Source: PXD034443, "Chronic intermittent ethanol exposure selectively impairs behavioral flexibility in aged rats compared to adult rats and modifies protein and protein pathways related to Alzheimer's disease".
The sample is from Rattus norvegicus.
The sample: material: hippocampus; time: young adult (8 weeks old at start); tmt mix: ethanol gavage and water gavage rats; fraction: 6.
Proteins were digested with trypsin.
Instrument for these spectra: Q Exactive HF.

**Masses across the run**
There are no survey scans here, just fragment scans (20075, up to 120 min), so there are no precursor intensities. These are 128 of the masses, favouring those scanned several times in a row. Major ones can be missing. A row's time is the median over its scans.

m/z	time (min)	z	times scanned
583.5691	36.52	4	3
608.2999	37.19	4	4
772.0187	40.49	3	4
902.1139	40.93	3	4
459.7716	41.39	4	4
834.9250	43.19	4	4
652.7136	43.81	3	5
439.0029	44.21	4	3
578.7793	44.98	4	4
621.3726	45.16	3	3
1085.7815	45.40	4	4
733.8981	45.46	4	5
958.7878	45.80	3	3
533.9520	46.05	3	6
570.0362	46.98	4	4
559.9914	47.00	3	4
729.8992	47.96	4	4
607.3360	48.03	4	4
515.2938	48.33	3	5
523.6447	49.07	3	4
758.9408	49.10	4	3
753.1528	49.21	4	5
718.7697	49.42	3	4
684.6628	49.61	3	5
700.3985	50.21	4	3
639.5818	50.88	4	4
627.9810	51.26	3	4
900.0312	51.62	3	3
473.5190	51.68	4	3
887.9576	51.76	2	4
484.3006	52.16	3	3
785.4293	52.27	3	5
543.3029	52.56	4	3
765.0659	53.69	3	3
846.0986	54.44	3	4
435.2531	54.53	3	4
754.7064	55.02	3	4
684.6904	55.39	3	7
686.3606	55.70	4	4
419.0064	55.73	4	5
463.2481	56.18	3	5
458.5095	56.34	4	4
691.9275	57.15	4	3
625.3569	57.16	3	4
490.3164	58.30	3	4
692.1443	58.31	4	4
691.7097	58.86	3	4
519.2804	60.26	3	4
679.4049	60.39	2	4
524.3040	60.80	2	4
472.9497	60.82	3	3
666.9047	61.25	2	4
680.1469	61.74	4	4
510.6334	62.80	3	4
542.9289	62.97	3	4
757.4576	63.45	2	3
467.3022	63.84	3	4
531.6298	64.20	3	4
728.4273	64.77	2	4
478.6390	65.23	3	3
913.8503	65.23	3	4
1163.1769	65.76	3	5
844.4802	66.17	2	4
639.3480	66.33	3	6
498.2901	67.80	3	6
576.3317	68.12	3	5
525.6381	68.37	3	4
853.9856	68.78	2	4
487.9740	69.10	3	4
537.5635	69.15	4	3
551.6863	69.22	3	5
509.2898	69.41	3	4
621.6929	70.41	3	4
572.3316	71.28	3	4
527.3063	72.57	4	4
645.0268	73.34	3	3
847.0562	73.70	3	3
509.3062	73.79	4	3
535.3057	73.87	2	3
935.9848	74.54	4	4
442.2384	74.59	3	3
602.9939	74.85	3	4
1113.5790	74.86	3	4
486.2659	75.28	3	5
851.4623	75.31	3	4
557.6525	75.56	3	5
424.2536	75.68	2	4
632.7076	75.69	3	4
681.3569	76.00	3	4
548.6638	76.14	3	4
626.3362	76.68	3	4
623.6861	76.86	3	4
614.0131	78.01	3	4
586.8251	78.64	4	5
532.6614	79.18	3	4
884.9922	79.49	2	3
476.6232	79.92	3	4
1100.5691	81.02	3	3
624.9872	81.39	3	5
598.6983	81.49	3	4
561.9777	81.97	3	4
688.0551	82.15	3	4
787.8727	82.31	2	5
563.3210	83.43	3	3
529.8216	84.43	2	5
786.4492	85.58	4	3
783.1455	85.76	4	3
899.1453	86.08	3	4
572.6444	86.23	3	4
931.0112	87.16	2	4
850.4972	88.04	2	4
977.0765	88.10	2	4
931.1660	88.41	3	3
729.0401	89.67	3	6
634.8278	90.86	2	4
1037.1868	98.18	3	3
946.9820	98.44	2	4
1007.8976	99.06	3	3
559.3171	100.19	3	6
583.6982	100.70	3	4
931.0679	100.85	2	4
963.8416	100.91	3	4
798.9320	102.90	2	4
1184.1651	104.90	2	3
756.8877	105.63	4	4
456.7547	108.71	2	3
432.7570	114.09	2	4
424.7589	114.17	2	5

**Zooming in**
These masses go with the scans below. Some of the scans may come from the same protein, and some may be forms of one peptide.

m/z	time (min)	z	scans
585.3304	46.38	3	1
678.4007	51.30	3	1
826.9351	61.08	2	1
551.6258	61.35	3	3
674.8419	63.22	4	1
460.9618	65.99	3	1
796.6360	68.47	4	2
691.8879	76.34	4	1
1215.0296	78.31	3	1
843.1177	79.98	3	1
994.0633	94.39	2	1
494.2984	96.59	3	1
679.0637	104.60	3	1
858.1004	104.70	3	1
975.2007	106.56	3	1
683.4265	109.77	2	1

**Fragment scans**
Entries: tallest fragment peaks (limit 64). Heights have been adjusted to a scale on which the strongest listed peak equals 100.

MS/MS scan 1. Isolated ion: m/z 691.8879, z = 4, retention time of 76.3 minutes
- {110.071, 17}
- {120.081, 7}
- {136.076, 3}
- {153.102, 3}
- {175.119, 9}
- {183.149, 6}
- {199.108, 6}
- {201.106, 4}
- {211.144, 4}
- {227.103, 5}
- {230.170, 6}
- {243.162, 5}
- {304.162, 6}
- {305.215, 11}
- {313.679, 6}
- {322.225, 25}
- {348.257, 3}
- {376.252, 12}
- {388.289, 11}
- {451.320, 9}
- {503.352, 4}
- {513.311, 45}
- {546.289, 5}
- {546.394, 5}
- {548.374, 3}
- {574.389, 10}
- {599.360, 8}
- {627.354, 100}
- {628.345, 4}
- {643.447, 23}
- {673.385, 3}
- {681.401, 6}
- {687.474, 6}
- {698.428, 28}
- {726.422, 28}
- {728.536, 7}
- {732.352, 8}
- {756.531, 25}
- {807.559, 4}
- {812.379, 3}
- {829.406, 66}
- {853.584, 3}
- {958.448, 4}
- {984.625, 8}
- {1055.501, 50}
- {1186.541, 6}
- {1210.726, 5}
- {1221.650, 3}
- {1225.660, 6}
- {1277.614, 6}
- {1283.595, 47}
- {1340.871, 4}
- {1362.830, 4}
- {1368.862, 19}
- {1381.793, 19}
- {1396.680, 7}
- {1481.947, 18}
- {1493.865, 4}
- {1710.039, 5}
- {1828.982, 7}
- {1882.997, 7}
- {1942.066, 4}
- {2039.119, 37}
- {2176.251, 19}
Annotation:
immonium H 110.07
y1 175.12
int PL-CO 183.15
int PE-CO 199.11
int PL 211.14
int PE 227.10
y2 304.16
whole tag 305.22
a1 348.26
b1 376.25
b2 513.31
y4 546.29
int LK(+304.21) 546.39
a3 599.36
b3 627.35
int PLK(+304.21) 643.45
a4 698.43
b4 726.42
y6 732.35
int PLK(+304.21)L 756.53
y7-NH3 812.38
y7 829.41
int PLK(+304.21)LP 853.58
y8 958.45
int PLK(+304.21)LPM 984.63
y9 1055.50
y10 1186.54
y11 1283.60
a7 1340.87
b7 1368.86
y12 1396.68
b8 1481.95
b10 1710.04
y13 1828.98
y14 1942.07
y15 2039.12
Best hit: (+304.21)-AHNVPLK(+304.21)LPMPEPGELEER - 99%
Protein: Formin-like 2 (Fmnl2, A0ABK0LBX3)

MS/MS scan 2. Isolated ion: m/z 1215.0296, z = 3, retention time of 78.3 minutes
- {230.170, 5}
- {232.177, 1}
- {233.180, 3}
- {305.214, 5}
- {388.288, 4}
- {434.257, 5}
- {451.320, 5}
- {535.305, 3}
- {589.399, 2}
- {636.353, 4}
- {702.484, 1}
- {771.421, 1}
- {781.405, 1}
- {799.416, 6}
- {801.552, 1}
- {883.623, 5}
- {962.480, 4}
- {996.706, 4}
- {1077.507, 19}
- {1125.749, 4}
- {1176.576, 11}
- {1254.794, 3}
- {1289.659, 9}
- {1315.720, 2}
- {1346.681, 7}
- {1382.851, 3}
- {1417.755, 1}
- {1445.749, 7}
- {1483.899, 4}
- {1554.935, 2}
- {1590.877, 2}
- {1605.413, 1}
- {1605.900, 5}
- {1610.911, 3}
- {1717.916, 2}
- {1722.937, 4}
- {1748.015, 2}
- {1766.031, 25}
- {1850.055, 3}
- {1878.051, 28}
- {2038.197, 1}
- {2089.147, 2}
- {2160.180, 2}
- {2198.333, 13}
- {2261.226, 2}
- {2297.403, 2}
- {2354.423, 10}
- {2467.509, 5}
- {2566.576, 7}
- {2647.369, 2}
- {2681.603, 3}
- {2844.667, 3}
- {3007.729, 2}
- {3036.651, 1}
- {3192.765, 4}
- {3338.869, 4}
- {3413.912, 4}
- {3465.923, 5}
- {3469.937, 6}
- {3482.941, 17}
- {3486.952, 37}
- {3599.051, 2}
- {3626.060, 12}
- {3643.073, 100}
Annotation:
whole tag 305.21
b1 434.26
y1 451.32
b2 535.31
int GVK(+304.21) 589.40
b3 636.35
int LGVK(+304.21) 702.48
a4 771.42
b4-H2O 781.41
b4 799.42
y2 883.62
b5 962.48
y3 996.71
b6 1077.51
y4 1125.75
b7 1176.58
y5 1254.79
b8 1289.66
b9 1346.68
y6 1382.85
a10 1417.76
b10 1445.75
y7 1483.90
y8 1554.94
y20²⁺ 1605.41
y10-H2O 1748.02
y10 1766.03
a11 1850.06
b11 1878.05
b13 2089.15
b14 2160.18
y11 2198.33
b15 2261.23
y12 2297.40
y13 2354.42
y14 2467.51
y15 2566.58
b18 2647.37
y16 2681.60
y17 2844.67
y18 3007.73
b20 3192.77
precursor 3643.07
Best hit: (+304.21)-ETTYYDVLGVK(+304.21)PNATQEELK(+304.21)K(+304.21) - 99%
Protein: DnaJ homolog subfamily A member 1 (Dnaja1, P63036)

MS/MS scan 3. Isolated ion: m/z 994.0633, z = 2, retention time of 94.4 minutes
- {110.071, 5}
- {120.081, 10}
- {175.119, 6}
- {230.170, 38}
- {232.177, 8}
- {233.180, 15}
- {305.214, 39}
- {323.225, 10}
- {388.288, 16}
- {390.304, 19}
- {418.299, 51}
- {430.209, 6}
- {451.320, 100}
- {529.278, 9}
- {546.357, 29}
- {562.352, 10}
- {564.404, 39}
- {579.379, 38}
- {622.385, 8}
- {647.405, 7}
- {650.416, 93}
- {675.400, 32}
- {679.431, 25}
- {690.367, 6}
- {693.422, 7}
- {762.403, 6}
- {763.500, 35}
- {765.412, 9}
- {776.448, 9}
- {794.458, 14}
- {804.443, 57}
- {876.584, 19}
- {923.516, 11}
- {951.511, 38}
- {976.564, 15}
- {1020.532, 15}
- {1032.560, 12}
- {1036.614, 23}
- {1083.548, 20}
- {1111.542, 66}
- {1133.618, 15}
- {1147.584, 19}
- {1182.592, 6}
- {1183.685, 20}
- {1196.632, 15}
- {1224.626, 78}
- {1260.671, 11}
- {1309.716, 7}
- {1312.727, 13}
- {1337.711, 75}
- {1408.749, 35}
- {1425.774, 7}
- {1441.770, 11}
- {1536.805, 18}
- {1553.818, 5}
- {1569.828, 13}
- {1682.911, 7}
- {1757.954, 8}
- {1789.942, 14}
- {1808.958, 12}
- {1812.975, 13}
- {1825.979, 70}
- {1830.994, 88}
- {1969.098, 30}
Annotation:
immonium F 120.08
whole tag 305.21
a1 390.30
b1 418.30
y1 451.32
b2 546.36
y2-NH3 562.35
y2 579.38
a3 647.41
y3 650.42
b3 675.40
y4 763.50
a4 776.45
b4 804.44
y5 876.58
a5 923.52
b5 951.51
y6 1036.61
a6 1083.55
b6 1111.54
y7 1183.69
a7 1196.63
b7 1224.63
a8 1309.72
y8 1312.73
b8 1337.71
b9 1408.75
y9 1441.77
b10 1536.81
y10 1569.83
Best hit: (+304.21)-LQEEFC(+57.02)LIAQK(+304.21) - 99%
Protein: Oxysterol-binding protein (Osbpl6, D4A0F3)

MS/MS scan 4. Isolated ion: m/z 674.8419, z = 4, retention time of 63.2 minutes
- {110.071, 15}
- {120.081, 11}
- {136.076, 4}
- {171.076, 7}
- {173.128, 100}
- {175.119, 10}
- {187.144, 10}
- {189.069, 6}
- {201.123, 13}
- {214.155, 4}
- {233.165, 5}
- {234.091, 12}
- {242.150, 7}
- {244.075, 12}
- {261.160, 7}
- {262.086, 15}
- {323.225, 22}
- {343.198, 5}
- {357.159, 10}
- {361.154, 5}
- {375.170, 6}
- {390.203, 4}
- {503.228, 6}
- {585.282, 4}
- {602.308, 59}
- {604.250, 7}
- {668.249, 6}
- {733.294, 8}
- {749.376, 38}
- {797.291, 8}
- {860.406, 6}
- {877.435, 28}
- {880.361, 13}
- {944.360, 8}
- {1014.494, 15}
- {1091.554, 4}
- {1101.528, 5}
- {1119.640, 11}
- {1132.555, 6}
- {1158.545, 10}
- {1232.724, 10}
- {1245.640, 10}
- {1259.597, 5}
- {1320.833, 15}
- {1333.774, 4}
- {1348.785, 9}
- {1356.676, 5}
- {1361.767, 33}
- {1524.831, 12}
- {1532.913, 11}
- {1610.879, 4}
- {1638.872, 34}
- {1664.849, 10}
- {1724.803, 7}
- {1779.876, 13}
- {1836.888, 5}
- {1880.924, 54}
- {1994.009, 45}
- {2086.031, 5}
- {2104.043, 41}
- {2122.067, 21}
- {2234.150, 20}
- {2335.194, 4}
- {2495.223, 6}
Annotation:
immonium H 110.07
immonium F 120.08
y1 175.12
int TLQ 343.20
int IC(+57.02)T-H2O 357.16
int IC(+57.02)T 375.17
int C(+57.02)TLQ 503.23
y5-NH3 585.28
y5 602.31
y6 749.38
y7-NH3 860.41
y7 877.44
y8 1014.49
y9 1101.53
y10 1158.55
y11 1259.60
b13-H2O 1664.85
Best hit: (+304.21)-SIC(+57.02)TLQITDTTGSHQFPAMQR - 90%
Protein: DIRAS family GTPase 2 (Diras2, A0A8I5ZKR8)

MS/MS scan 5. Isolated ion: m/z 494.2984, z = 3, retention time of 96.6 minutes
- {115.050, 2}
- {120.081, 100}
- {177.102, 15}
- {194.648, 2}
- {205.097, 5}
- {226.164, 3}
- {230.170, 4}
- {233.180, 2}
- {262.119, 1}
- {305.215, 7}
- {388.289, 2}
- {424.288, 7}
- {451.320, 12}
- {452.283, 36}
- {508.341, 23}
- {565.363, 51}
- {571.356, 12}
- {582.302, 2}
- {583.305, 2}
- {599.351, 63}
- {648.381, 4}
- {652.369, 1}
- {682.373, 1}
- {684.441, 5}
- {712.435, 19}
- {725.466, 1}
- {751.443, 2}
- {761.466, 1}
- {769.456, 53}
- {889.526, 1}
Annotation:
int GG 115.05
immonium F 120.08
int GF-CO 177.10
int GF 205.10
y1²⁺ 226.16
int GFG 262.12
whole tag 305.22
a1 424.29
y1 451.32
b1 452.28
y2 508.34
y3 565.36
a2 571.36
b2 599.35
a3 684.44
b3 712.44
b4-H2O 751.44
b4 769.46
Best hit: (+304.21)-FFIGFGGK(+304.21) - 99%
Protein: Ribokinase (Rbks, A6HA35)

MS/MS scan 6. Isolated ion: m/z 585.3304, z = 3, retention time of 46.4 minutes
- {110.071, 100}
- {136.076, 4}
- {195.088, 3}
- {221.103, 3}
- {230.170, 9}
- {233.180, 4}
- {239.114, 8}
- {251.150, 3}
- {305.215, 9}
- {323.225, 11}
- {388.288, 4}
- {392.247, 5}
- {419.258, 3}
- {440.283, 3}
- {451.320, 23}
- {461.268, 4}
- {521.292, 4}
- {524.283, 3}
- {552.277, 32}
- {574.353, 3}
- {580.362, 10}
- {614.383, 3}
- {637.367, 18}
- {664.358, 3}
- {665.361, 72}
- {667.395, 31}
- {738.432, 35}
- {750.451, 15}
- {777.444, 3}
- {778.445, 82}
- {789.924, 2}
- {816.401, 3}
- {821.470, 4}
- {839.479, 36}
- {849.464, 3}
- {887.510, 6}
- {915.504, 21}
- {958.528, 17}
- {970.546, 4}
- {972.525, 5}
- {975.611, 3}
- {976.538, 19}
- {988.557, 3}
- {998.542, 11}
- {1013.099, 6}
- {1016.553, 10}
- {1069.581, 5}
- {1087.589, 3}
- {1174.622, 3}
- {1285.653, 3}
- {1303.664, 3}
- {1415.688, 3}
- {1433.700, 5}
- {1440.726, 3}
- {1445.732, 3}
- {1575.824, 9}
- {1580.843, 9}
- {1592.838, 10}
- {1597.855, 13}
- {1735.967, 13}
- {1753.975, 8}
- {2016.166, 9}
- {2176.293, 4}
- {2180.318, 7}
Annotation:
immonium H 110.07
int HT-H2O 221.10
int HT 239.11
int IH 251.15
whole tag 305.22
b1 392.25
y1 451.32
a2 524.28
b2 552.28
y2 580.36
a3 637.37
b3 665.36
y3 667.40
y4 738.43
a4 750.45
b4 778.45
y5-H2O 821.47
y5 839.48
a5 887.51
b5 915.50
y6-H2O 958.53
y6 976.54
a6 988.56
b6-H2O 998.54
b6 1016.55
b7-H2O 1069.58
b7 1087.59
b8 1174.62
b9-H2O 1285.65
b9 1303.66
precursor 1753.98
Best hit: (+304.21)-SC(+57.02)LIHTASEK(+304.21) - 99%
Protein: Zinc transporter ZIP6 (Slc39a6, Q4V887)

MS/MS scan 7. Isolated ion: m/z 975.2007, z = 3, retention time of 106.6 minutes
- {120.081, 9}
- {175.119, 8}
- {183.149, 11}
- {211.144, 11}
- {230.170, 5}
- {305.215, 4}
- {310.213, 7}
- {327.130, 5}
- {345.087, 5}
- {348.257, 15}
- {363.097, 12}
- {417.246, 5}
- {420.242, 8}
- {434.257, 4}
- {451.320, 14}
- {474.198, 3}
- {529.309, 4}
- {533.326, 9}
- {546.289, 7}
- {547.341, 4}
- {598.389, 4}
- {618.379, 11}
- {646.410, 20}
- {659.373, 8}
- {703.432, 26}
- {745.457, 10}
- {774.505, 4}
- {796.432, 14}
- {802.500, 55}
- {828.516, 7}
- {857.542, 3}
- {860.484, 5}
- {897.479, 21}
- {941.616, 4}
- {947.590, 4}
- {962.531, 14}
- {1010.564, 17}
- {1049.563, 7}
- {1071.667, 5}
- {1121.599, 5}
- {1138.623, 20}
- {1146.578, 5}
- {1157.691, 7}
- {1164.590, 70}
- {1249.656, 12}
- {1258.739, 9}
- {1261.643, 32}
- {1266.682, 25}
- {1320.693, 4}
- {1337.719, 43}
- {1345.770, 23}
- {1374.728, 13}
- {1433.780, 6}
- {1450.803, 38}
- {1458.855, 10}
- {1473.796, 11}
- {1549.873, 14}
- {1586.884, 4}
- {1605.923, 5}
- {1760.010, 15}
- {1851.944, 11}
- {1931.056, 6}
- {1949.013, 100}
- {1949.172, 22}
Annotation:
y1 175.12
int PL-CO 183.15
int PL 211.14
whole tag 305.22
int PLV 310.21
int C(+57.02)SD-H2O 345.09
int C(+57.02)SD 363.10
y3 417.25
b1 420.24
b2 533.33
y4 546.29
b3 646.41
y5 659.37
b4 703.43
a5 774.51
y6 796.43
b5 802.50
y7 897.48
b6 962.53
y8 1010.56
b7 1049.56
y9-NH3 1121.60
y9 1138.62
b8-H2O 1146.58
b8 1164.59
y10-NH3 1249.66
b9 1261.64
y10 1266.68
y11-NH3 1320.69
y11 1337.72
b10 1374.73
y12-NH3 1433.78
y12 1450.80
b11 1473.80
y13 1549.87
b12 1586.88
y15 1760.01
Best hit: (+304.21)-DILGVC(+57.02)SDPLVLAQQLTHIELER - 99%
Protein: RasGEF domain family, member 1A (Rasgef1a, A0ABK0LHK1)

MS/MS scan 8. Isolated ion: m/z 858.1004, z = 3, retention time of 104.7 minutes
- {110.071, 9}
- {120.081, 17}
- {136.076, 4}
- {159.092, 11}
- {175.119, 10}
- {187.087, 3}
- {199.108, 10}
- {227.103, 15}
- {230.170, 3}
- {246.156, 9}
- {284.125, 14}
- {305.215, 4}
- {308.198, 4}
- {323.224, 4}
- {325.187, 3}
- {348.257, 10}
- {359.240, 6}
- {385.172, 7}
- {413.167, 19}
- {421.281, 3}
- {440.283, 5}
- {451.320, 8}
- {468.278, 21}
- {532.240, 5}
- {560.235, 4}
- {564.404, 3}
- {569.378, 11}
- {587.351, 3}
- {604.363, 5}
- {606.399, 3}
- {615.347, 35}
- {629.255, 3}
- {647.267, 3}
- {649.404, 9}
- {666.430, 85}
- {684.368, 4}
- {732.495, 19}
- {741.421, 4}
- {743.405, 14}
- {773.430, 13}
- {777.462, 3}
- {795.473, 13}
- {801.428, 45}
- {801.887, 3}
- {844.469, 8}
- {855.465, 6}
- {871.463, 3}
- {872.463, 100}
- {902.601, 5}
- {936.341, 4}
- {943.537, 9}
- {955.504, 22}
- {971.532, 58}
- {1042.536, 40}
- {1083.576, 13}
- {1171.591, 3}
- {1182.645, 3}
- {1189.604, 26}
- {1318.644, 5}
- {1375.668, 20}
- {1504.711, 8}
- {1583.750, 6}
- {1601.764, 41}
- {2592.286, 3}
Annotation:
immonium F 120.08
immonium Y 136.08
immonium W 159.09
y1 175.12
int PE-CO 199.11
int PE 227.10
y2 246.16
int PEG 284.13
whole tag 305.22
int PPL 308.20
y3 359.24
int PEGE 413.17
int PPLI 421.28
a1 440.28
b1 468.28
int PEGEF 560.24
y5 569.38
a2 587.35
b2 615.35
int PEGEFS 647.27
y6-NH3 649.40
y6 666.43
a3 773.43
y7-H2O 777.46
y7 795.47
b3 801.43
a4 844.47
b4 872.46
a5 943.54
y8 955.50
b5 971.53
y9 1042.54
y10-H2O 1171.59
y10 1189.60
y11 1318.64
y12 1375.67
y13 1504.71
y14-H2O 1583.75
y14 1601.76
Best hit: (+304.21)-YFWAVPEGEFSC(+57.02)EPPLIAR - 99%
Protein: Leucine-rich repeat and fibronectin type-III domain-containing protein 4 (Lrfn4, D4ABX8)

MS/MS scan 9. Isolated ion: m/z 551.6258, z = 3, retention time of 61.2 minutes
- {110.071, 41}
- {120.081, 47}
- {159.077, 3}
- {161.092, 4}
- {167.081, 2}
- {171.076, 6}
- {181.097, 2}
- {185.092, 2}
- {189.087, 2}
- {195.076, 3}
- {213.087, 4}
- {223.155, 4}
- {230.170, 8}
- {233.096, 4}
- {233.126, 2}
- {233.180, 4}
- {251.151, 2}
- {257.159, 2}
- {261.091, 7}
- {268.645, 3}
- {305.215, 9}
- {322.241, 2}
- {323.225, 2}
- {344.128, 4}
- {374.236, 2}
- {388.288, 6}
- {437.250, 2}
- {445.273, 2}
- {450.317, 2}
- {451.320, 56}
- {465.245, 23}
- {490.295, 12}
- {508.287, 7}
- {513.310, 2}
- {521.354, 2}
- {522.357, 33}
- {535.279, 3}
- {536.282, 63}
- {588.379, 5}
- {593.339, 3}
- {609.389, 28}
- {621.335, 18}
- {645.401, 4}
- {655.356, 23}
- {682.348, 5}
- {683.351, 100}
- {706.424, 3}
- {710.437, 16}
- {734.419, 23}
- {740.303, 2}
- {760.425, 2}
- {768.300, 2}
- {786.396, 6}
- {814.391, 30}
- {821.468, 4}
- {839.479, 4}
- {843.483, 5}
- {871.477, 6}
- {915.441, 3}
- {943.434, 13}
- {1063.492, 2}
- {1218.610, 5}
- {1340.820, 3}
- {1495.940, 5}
Annotation:
immonium F 120.08
int SA 159.08
int TS-CO 161.09
int TS-H2O 171.08
int TS 189.09
int ME-CO 233.10
int ME 261.09
whole tag 305.22
a1 437.25
y1 451.32
b1 465.25
a2 508.29
y2 522.36
b2 536.28
y3 609.39
a3 655.36
b3 683.35
y4 710.44
a4 786.40
b4 814.39
y5-H2O 821.47
y5 839.48
a5 915.44
b5 943.43
Best hit: (+304.21)-C(+57.02)AFMETSAK(+304.21) - 99%
Protein: DIRAS family GTPase 2 (Diras2, A0A8I5ZKR8)

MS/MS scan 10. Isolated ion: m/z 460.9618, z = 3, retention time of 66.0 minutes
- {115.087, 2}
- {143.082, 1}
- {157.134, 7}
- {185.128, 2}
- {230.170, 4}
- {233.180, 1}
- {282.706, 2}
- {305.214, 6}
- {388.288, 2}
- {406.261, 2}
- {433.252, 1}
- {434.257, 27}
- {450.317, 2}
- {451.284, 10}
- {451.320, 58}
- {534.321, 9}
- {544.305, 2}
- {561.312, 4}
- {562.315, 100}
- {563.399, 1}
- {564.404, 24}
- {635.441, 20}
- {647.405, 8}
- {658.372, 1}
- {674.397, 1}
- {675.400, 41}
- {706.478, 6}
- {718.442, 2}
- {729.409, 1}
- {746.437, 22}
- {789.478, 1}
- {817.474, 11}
Annotation:
int AA-CO 115.09
int AA 143.08
int LA-CO 157.13
int LA 185.13
y2²⁺ 282.71
whole tag 305.21
a1 406.26
b1 434.26
y1 451.32
a2 534.32
b2-H2O 544.31
b2 562.32
y2 564.40
y3 635.44
a3 647.41
b3-NH3 658.37
b3 675.40
y4 706.48
a4 718.44
b4-NH3 729.41
b4 746.44
a5 789.48
b5 817.47
Best hit: (+304.21)-EQLAALK(+304.21) - 99%
Protein: ATPase inhibitor, mitochondrial (Atp5if1, Q03344)

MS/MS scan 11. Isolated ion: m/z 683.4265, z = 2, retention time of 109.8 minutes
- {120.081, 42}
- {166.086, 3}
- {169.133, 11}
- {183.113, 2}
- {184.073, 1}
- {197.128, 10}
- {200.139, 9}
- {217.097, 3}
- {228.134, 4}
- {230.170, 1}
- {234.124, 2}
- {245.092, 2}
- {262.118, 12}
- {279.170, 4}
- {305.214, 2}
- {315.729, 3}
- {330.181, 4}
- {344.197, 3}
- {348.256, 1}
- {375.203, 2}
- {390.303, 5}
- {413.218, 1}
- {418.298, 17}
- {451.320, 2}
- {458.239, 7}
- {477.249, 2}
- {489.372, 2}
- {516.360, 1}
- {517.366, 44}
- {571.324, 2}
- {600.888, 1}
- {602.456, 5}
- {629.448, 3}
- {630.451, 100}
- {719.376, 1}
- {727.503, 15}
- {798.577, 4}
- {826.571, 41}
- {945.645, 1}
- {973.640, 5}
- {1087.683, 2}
Annotation:
immonium F 120.08
y1 166.09
int PV-CO 169.13
int PV 197.13
int NL-CO 200.14
int NL 228.13
int FN-CO 234.12
int FN 262.12
y2 279.17
whole tag 305.21
int PVF 344.20
y3-H2O 375.20
a1 390.30
b1 418.30
int PVFN 458.24
a2 489.37
b2 517.37
int PVFNL 571.32
a3 602.46
b3 630.45
y6-NH3 719.38
b4 727.50
a5 798.58
b5 826.57
a6 945.65
b6 973.64
b7 1087.68
Best hit: (+304.21)-IVIPVFNLF - 99%
Protein: RasGEF domain family, member 1A (Rasgef1a, A0ABK0LHK1)

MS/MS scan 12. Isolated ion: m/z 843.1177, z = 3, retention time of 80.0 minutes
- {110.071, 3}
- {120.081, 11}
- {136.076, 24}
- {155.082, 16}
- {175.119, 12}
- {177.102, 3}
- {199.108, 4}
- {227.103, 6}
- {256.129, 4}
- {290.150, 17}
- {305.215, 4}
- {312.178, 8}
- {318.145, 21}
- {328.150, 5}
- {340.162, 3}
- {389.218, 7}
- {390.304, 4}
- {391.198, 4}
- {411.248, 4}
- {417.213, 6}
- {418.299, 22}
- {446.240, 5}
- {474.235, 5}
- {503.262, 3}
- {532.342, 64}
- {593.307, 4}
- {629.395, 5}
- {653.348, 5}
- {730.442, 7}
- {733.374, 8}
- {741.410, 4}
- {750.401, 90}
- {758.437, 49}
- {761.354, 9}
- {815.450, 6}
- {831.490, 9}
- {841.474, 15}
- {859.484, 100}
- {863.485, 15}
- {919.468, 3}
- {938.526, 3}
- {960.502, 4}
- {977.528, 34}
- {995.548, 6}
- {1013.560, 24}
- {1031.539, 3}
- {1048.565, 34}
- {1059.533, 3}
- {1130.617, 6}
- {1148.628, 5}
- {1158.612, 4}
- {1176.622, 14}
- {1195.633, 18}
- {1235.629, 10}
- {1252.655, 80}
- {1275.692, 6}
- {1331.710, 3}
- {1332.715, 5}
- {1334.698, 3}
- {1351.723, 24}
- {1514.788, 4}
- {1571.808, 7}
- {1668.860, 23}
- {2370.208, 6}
Annotation:
immonium H 110.07
immonium F 120.08
immonium Y 136.08
int PG 155.08
y1 175.12
int TP 199.11
int PE 227.10
int TPG 256.13
whole tag 305.22
y2 312.18
int PGY 318.15
int PET 328.15
int PNQ 340.16
a1 390.30
y3 411.25
int PGYV 417.21
b1 418.30
int FANL 446.24
int PGYVG 474.24
b2 532.34
b3 629.40
y5 653.35
a4 730.44
y6-NH3 733.37
b4-NH3 741.41
y6 750.40
b4 758.44
a5 831.49
b5-H2O 841.47
b5 859.48
y7 863.49
b6-H2O 938.53
y8-NH3 960.50
y8 977.53
b7-H2O 995.55
b7 1013.56
y9-NH3 1031.54
y9 1048.57
a8 1148.63
b8-H2O 1158.61
b8 1176.62
y10 1195.63
y11-NH3 1235.63
y11 1252.66
b9 1275.69
b10 1332.72
y12-NH3 1334.70
y12 1351.72
y13 1514.79
y14 1571.81
y15 1668.86
Best hit: (+304.21)-INPETPGYVGFANLPNQVHR - 99%
Protein: Septin-2 (Septin2, Q91Y81)

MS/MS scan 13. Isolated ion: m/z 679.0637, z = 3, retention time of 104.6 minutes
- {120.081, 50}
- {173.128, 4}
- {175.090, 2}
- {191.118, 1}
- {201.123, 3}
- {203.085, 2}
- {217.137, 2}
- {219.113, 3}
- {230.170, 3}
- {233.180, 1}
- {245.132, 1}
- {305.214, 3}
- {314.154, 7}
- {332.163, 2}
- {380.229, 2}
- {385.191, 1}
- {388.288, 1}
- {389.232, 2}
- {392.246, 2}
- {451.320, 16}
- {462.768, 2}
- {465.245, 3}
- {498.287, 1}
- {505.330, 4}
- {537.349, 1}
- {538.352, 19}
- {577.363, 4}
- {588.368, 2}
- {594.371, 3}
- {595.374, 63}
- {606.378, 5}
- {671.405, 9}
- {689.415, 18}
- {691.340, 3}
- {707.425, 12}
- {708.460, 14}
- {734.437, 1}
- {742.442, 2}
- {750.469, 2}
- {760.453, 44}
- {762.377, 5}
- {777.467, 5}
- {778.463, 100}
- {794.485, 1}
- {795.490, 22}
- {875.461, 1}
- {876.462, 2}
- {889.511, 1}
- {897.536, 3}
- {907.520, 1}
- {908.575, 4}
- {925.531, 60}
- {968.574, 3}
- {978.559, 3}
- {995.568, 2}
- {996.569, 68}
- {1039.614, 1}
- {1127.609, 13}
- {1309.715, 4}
Annotation:
immonium F 120.08
int LS-CO 173.13
int AM-CO 175.09
int AF-CO 191.12
int LS 201.12
int AM 203.09
int ML-CO 217.14
int AF 219.11
int ML 245.13
whole tag 305.21
int MLS-H2O 314.15
int MLS 332.16
b1 392.25
y1 451.32
b2 505.33
y2 538.35
y3-H2O 577.36
b3-H2O 588.37
y3 595.37
b3 606.38
b4-H2O 689.42
b4 707.43
y4 708.46
a5 750.47
b5-H2O 760.45
b5 778.46
y5 795.49
a6 897.54
b6-H2O 907.52
y6 908.58
b6 925.53
a7 968.57
b7-H2O 978.56
b7 996.57
y7 1039.61
b8 1127.61
b10-H2O 1309.72
Best hit: (+304.21)-SITTAFAMLSLGSK(+304.21) - 99%
Protein: Alpha-1-antiproteinase (Serpina1, P17475)

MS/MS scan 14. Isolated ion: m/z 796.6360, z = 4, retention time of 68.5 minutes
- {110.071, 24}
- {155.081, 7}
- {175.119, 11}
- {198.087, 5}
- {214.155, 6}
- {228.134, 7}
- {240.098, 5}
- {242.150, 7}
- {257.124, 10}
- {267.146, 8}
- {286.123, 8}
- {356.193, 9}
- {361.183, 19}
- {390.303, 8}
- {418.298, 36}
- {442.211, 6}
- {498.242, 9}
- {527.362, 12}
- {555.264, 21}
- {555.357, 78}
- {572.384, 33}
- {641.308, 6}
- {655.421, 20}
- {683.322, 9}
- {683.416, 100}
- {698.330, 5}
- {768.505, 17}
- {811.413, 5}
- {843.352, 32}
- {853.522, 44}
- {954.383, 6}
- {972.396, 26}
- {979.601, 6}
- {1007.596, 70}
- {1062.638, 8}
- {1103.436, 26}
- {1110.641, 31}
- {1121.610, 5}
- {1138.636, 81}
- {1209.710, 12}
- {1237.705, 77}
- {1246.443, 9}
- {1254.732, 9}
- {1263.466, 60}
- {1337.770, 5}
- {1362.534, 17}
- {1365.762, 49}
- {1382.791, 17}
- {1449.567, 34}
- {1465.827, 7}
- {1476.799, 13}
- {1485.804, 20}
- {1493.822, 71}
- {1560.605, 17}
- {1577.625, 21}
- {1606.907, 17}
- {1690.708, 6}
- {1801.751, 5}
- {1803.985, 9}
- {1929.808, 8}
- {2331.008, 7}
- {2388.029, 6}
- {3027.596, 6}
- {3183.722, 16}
Annotation:
immonium H 110.07
int GP 155.08
y1 175.12
int QI-CO 214.16
int VQ 228.13
int QI 242.15
int QQ 257.12
int PGM 286.12
int VQQ 356.19
y3 361.18
a1 390.30
b1 418.30
y4 498.24
a2 527.36
y5 555.26
b2 555.36
int PGMVQQ 641.31
a3 655.42
y6 683.32
b3 683.42
y7 843.35
b5 853.52
y8-H2O 954.38
y8 972.40
a7 979.60
b7 1007.60
y9 1103.44
a8 1110.64
b8-NH3 1121.61
b8 1138.64
a9 1209.71
b9 1237.71
y10-NH3 1246.44
y10 1263.47
a10 1337.77
y11 1362.53
b10 1365.76
y12 1449.57
a11 1465.83
b11-NH3 1476.80
b11 1493.82
y13-NH3 1560.61
y13 1577.63
b12 1606.91
y14 1690.71
y15-NH3 1801.75
b14-H2O 1803.99
y16-NH3 1929.81
y20 2331.01
y21 2388.03
Best hit: (+304.21)-IHQIGPGMVQQIQSVC(+57.02)MEC(+57.02)QGHGER - 99%
Protein: DnaJ homolog subfamily A member 1 (Dnaja1, P63036)

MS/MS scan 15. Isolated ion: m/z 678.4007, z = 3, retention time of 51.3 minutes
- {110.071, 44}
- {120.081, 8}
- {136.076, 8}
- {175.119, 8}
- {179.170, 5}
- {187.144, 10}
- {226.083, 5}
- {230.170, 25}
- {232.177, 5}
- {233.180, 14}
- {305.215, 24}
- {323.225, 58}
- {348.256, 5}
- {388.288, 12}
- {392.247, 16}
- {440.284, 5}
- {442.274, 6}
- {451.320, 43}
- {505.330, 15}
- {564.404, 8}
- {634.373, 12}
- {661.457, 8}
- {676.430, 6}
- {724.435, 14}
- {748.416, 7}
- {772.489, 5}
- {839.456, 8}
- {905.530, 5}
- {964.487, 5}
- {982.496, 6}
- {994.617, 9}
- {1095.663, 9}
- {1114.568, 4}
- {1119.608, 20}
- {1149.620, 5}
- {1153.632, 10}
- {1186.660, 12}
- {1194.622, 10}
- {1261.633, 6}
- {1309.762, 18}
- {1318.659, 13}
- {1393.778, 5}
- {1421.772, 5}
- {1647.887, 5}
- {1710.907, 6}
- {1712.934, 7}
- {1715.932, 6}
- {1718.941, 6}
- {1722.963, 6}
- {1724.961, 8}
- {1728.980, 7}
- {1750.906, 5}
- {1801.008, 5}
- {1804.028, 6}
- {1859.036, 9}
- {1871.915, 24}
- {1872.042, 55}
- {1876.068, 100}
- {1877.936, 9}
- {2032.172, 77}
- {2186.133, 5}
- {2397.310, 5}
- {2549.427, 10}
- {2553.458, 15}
Annotation:
whole tag 305.22
y1 451.32
b3 994.62
Best hit: (+304.21)-K(+304.21)QEQALM(+15.99)EK(+304.21) - 90%
Protein: Formin-like 2 (Fmnl2, A0ABK0LBX3)

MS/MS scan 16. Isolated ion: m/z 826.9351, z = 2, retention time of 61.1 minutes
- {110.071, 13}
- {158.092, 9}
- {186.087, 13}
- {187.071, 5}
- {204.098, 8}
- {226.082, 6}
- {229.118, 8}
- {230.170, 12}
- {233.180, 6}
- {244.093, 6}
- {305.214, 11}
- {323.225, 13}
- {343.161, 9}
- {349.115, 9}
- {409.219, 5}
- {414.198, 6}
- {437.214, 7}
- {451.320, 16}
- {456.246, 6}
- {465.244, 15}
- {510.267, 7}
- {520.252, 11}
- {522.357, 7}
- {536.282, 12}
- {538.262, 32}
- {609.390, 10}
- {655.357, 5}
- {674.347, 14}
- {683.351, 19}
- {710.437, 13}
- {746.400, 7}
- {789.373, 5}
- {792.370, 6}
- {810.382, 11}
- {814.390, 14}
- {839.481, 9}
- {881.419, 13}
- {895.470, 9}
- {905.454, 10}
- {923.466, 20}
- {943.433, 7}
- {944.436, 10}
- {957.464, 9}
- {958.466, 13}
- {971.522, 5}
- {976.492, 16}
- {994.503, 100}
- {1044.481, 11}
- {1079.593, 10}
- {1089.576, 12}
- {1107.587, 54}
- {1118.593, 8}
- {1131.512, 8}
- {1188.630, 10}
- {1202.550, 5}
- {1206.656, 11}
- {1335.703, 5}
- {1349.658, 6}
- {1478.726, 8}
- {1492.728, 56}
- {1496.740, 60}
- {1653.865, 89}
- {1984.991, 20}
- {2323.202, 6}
The same neutral mass as scan 9, at another charge and at about the same time. Shared peaks include scan 9's b3, b4, b5, y1, y2, y3, y4 and y5.
Annotation:
whole tag 305.21
y1 451.32
b1 465.24
y2 522.36
b2 536.28
y3 609.39
a3 655.36
b3 683.35
y4 710.44
b4 814.39
y5 839.48
b5 943.43
b6 1044.48
b7 1131.51
y8 1188.63
b8 1202.55
Best hit: (+304.21)-C(+57.02)AFMETSAK(+304.21) - 99%
Protein: DIRAS family GTPase 2 (Diras2, A0A8I5ZKR8)

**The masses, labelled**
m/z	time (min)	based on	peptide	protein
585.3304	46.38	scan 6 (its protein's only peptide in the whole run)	(+304.21)-SC(+57.02)LIHTASEK(+304.21)	Slc39a6 (rests on one peptide)
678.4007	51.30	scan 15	(+304.21)-K(+304.21)QEQALM(+15.99)EK(+304.21)	Fmnl2
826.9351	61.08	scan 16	(+304.21)-C(+57.02)AFMETSAK(+304.21)	Diras2
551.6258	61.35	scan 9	(+304.21)-C(+57.02)AFMETSAK(+304.21)	Diras2
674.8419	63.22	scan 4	(+304.21)-SIC(+57.02)TLQITDTTGSHQFPAMQR	Diras2
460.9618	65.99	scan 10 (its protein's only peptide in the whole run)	(+304.21)-EQLAALK(+304.21)	Atp5if1 (rests on one peptide)
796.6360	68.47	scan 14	(+304.21)-IHQIGPGMVQQIQSVC(+57.02)MEC(+57.02)QGHGER	Dnaja1
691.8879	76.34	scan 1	(+304.21)-AHNVPLK(+304.21)LPMPEPGELEER	Fmnl2
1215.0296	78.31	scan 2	(+304.21)-ETTYYDVLGVK(+304.21)PNATQEELK(+304.21)K(+304.21)	Dnaja1
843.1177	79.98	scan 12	(+304.21)-INPETPGYVGFANLPNQVHR	Septin2
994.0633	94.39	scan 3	(+304.21)-LQEEFC(+57.02)LIAQK(+304.21)	Osbpl6
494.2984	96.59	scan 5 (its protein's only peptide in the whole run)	(+304.21)-FFIGFGGK(+304.21)	Rbks (rests on one peptide)
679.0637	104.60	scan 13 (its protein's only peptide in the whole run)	(+304.21)-SITTAFAMLSLGSK(+304.21)	Serpina1 (rests on one peptide)
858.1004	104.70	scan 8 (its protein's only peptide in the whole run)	(+304.21)-YFWAVPEGEFSC(+57.02)EPPLIAR	Lrfn4 (rests on one peptide)
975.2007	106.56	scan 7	(+304.21)-DILGVC(+57.02)SDPLVLAQQLTHIELER	Rasgef1a
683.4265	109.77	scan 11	(+304.21)-IVIPVFNLF	Rasgef1a

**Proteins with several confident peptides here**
- Scans 1 and 15: 2 peptides of Formin-like 2 (Fmnl2, A0ABK0LBX3). These scans cover residues 16-34 and 999-1007 of its 1098 residues.
- Scans 2 and 14: 2 peptides of DnaJ homolog subfamily A member 1 (Dnaja1, P63036). These scans cover residues 4-24 and 162-186 of its 397 residues.
- Scans 4, 9 and 16: 2 peptides of DIRAS family GTPase 2 (Diras2, A0A8I5ZKR8). These scans cover residues 53-73 and 145-153 of its 199 residues.
- Scans 7 and 11: 2 peptides of RasGEF domain family, member 1A (Rasgef1a, A0ABK0LHK1). These scans cover residues 290-312 and 460-468 of its 564 residues.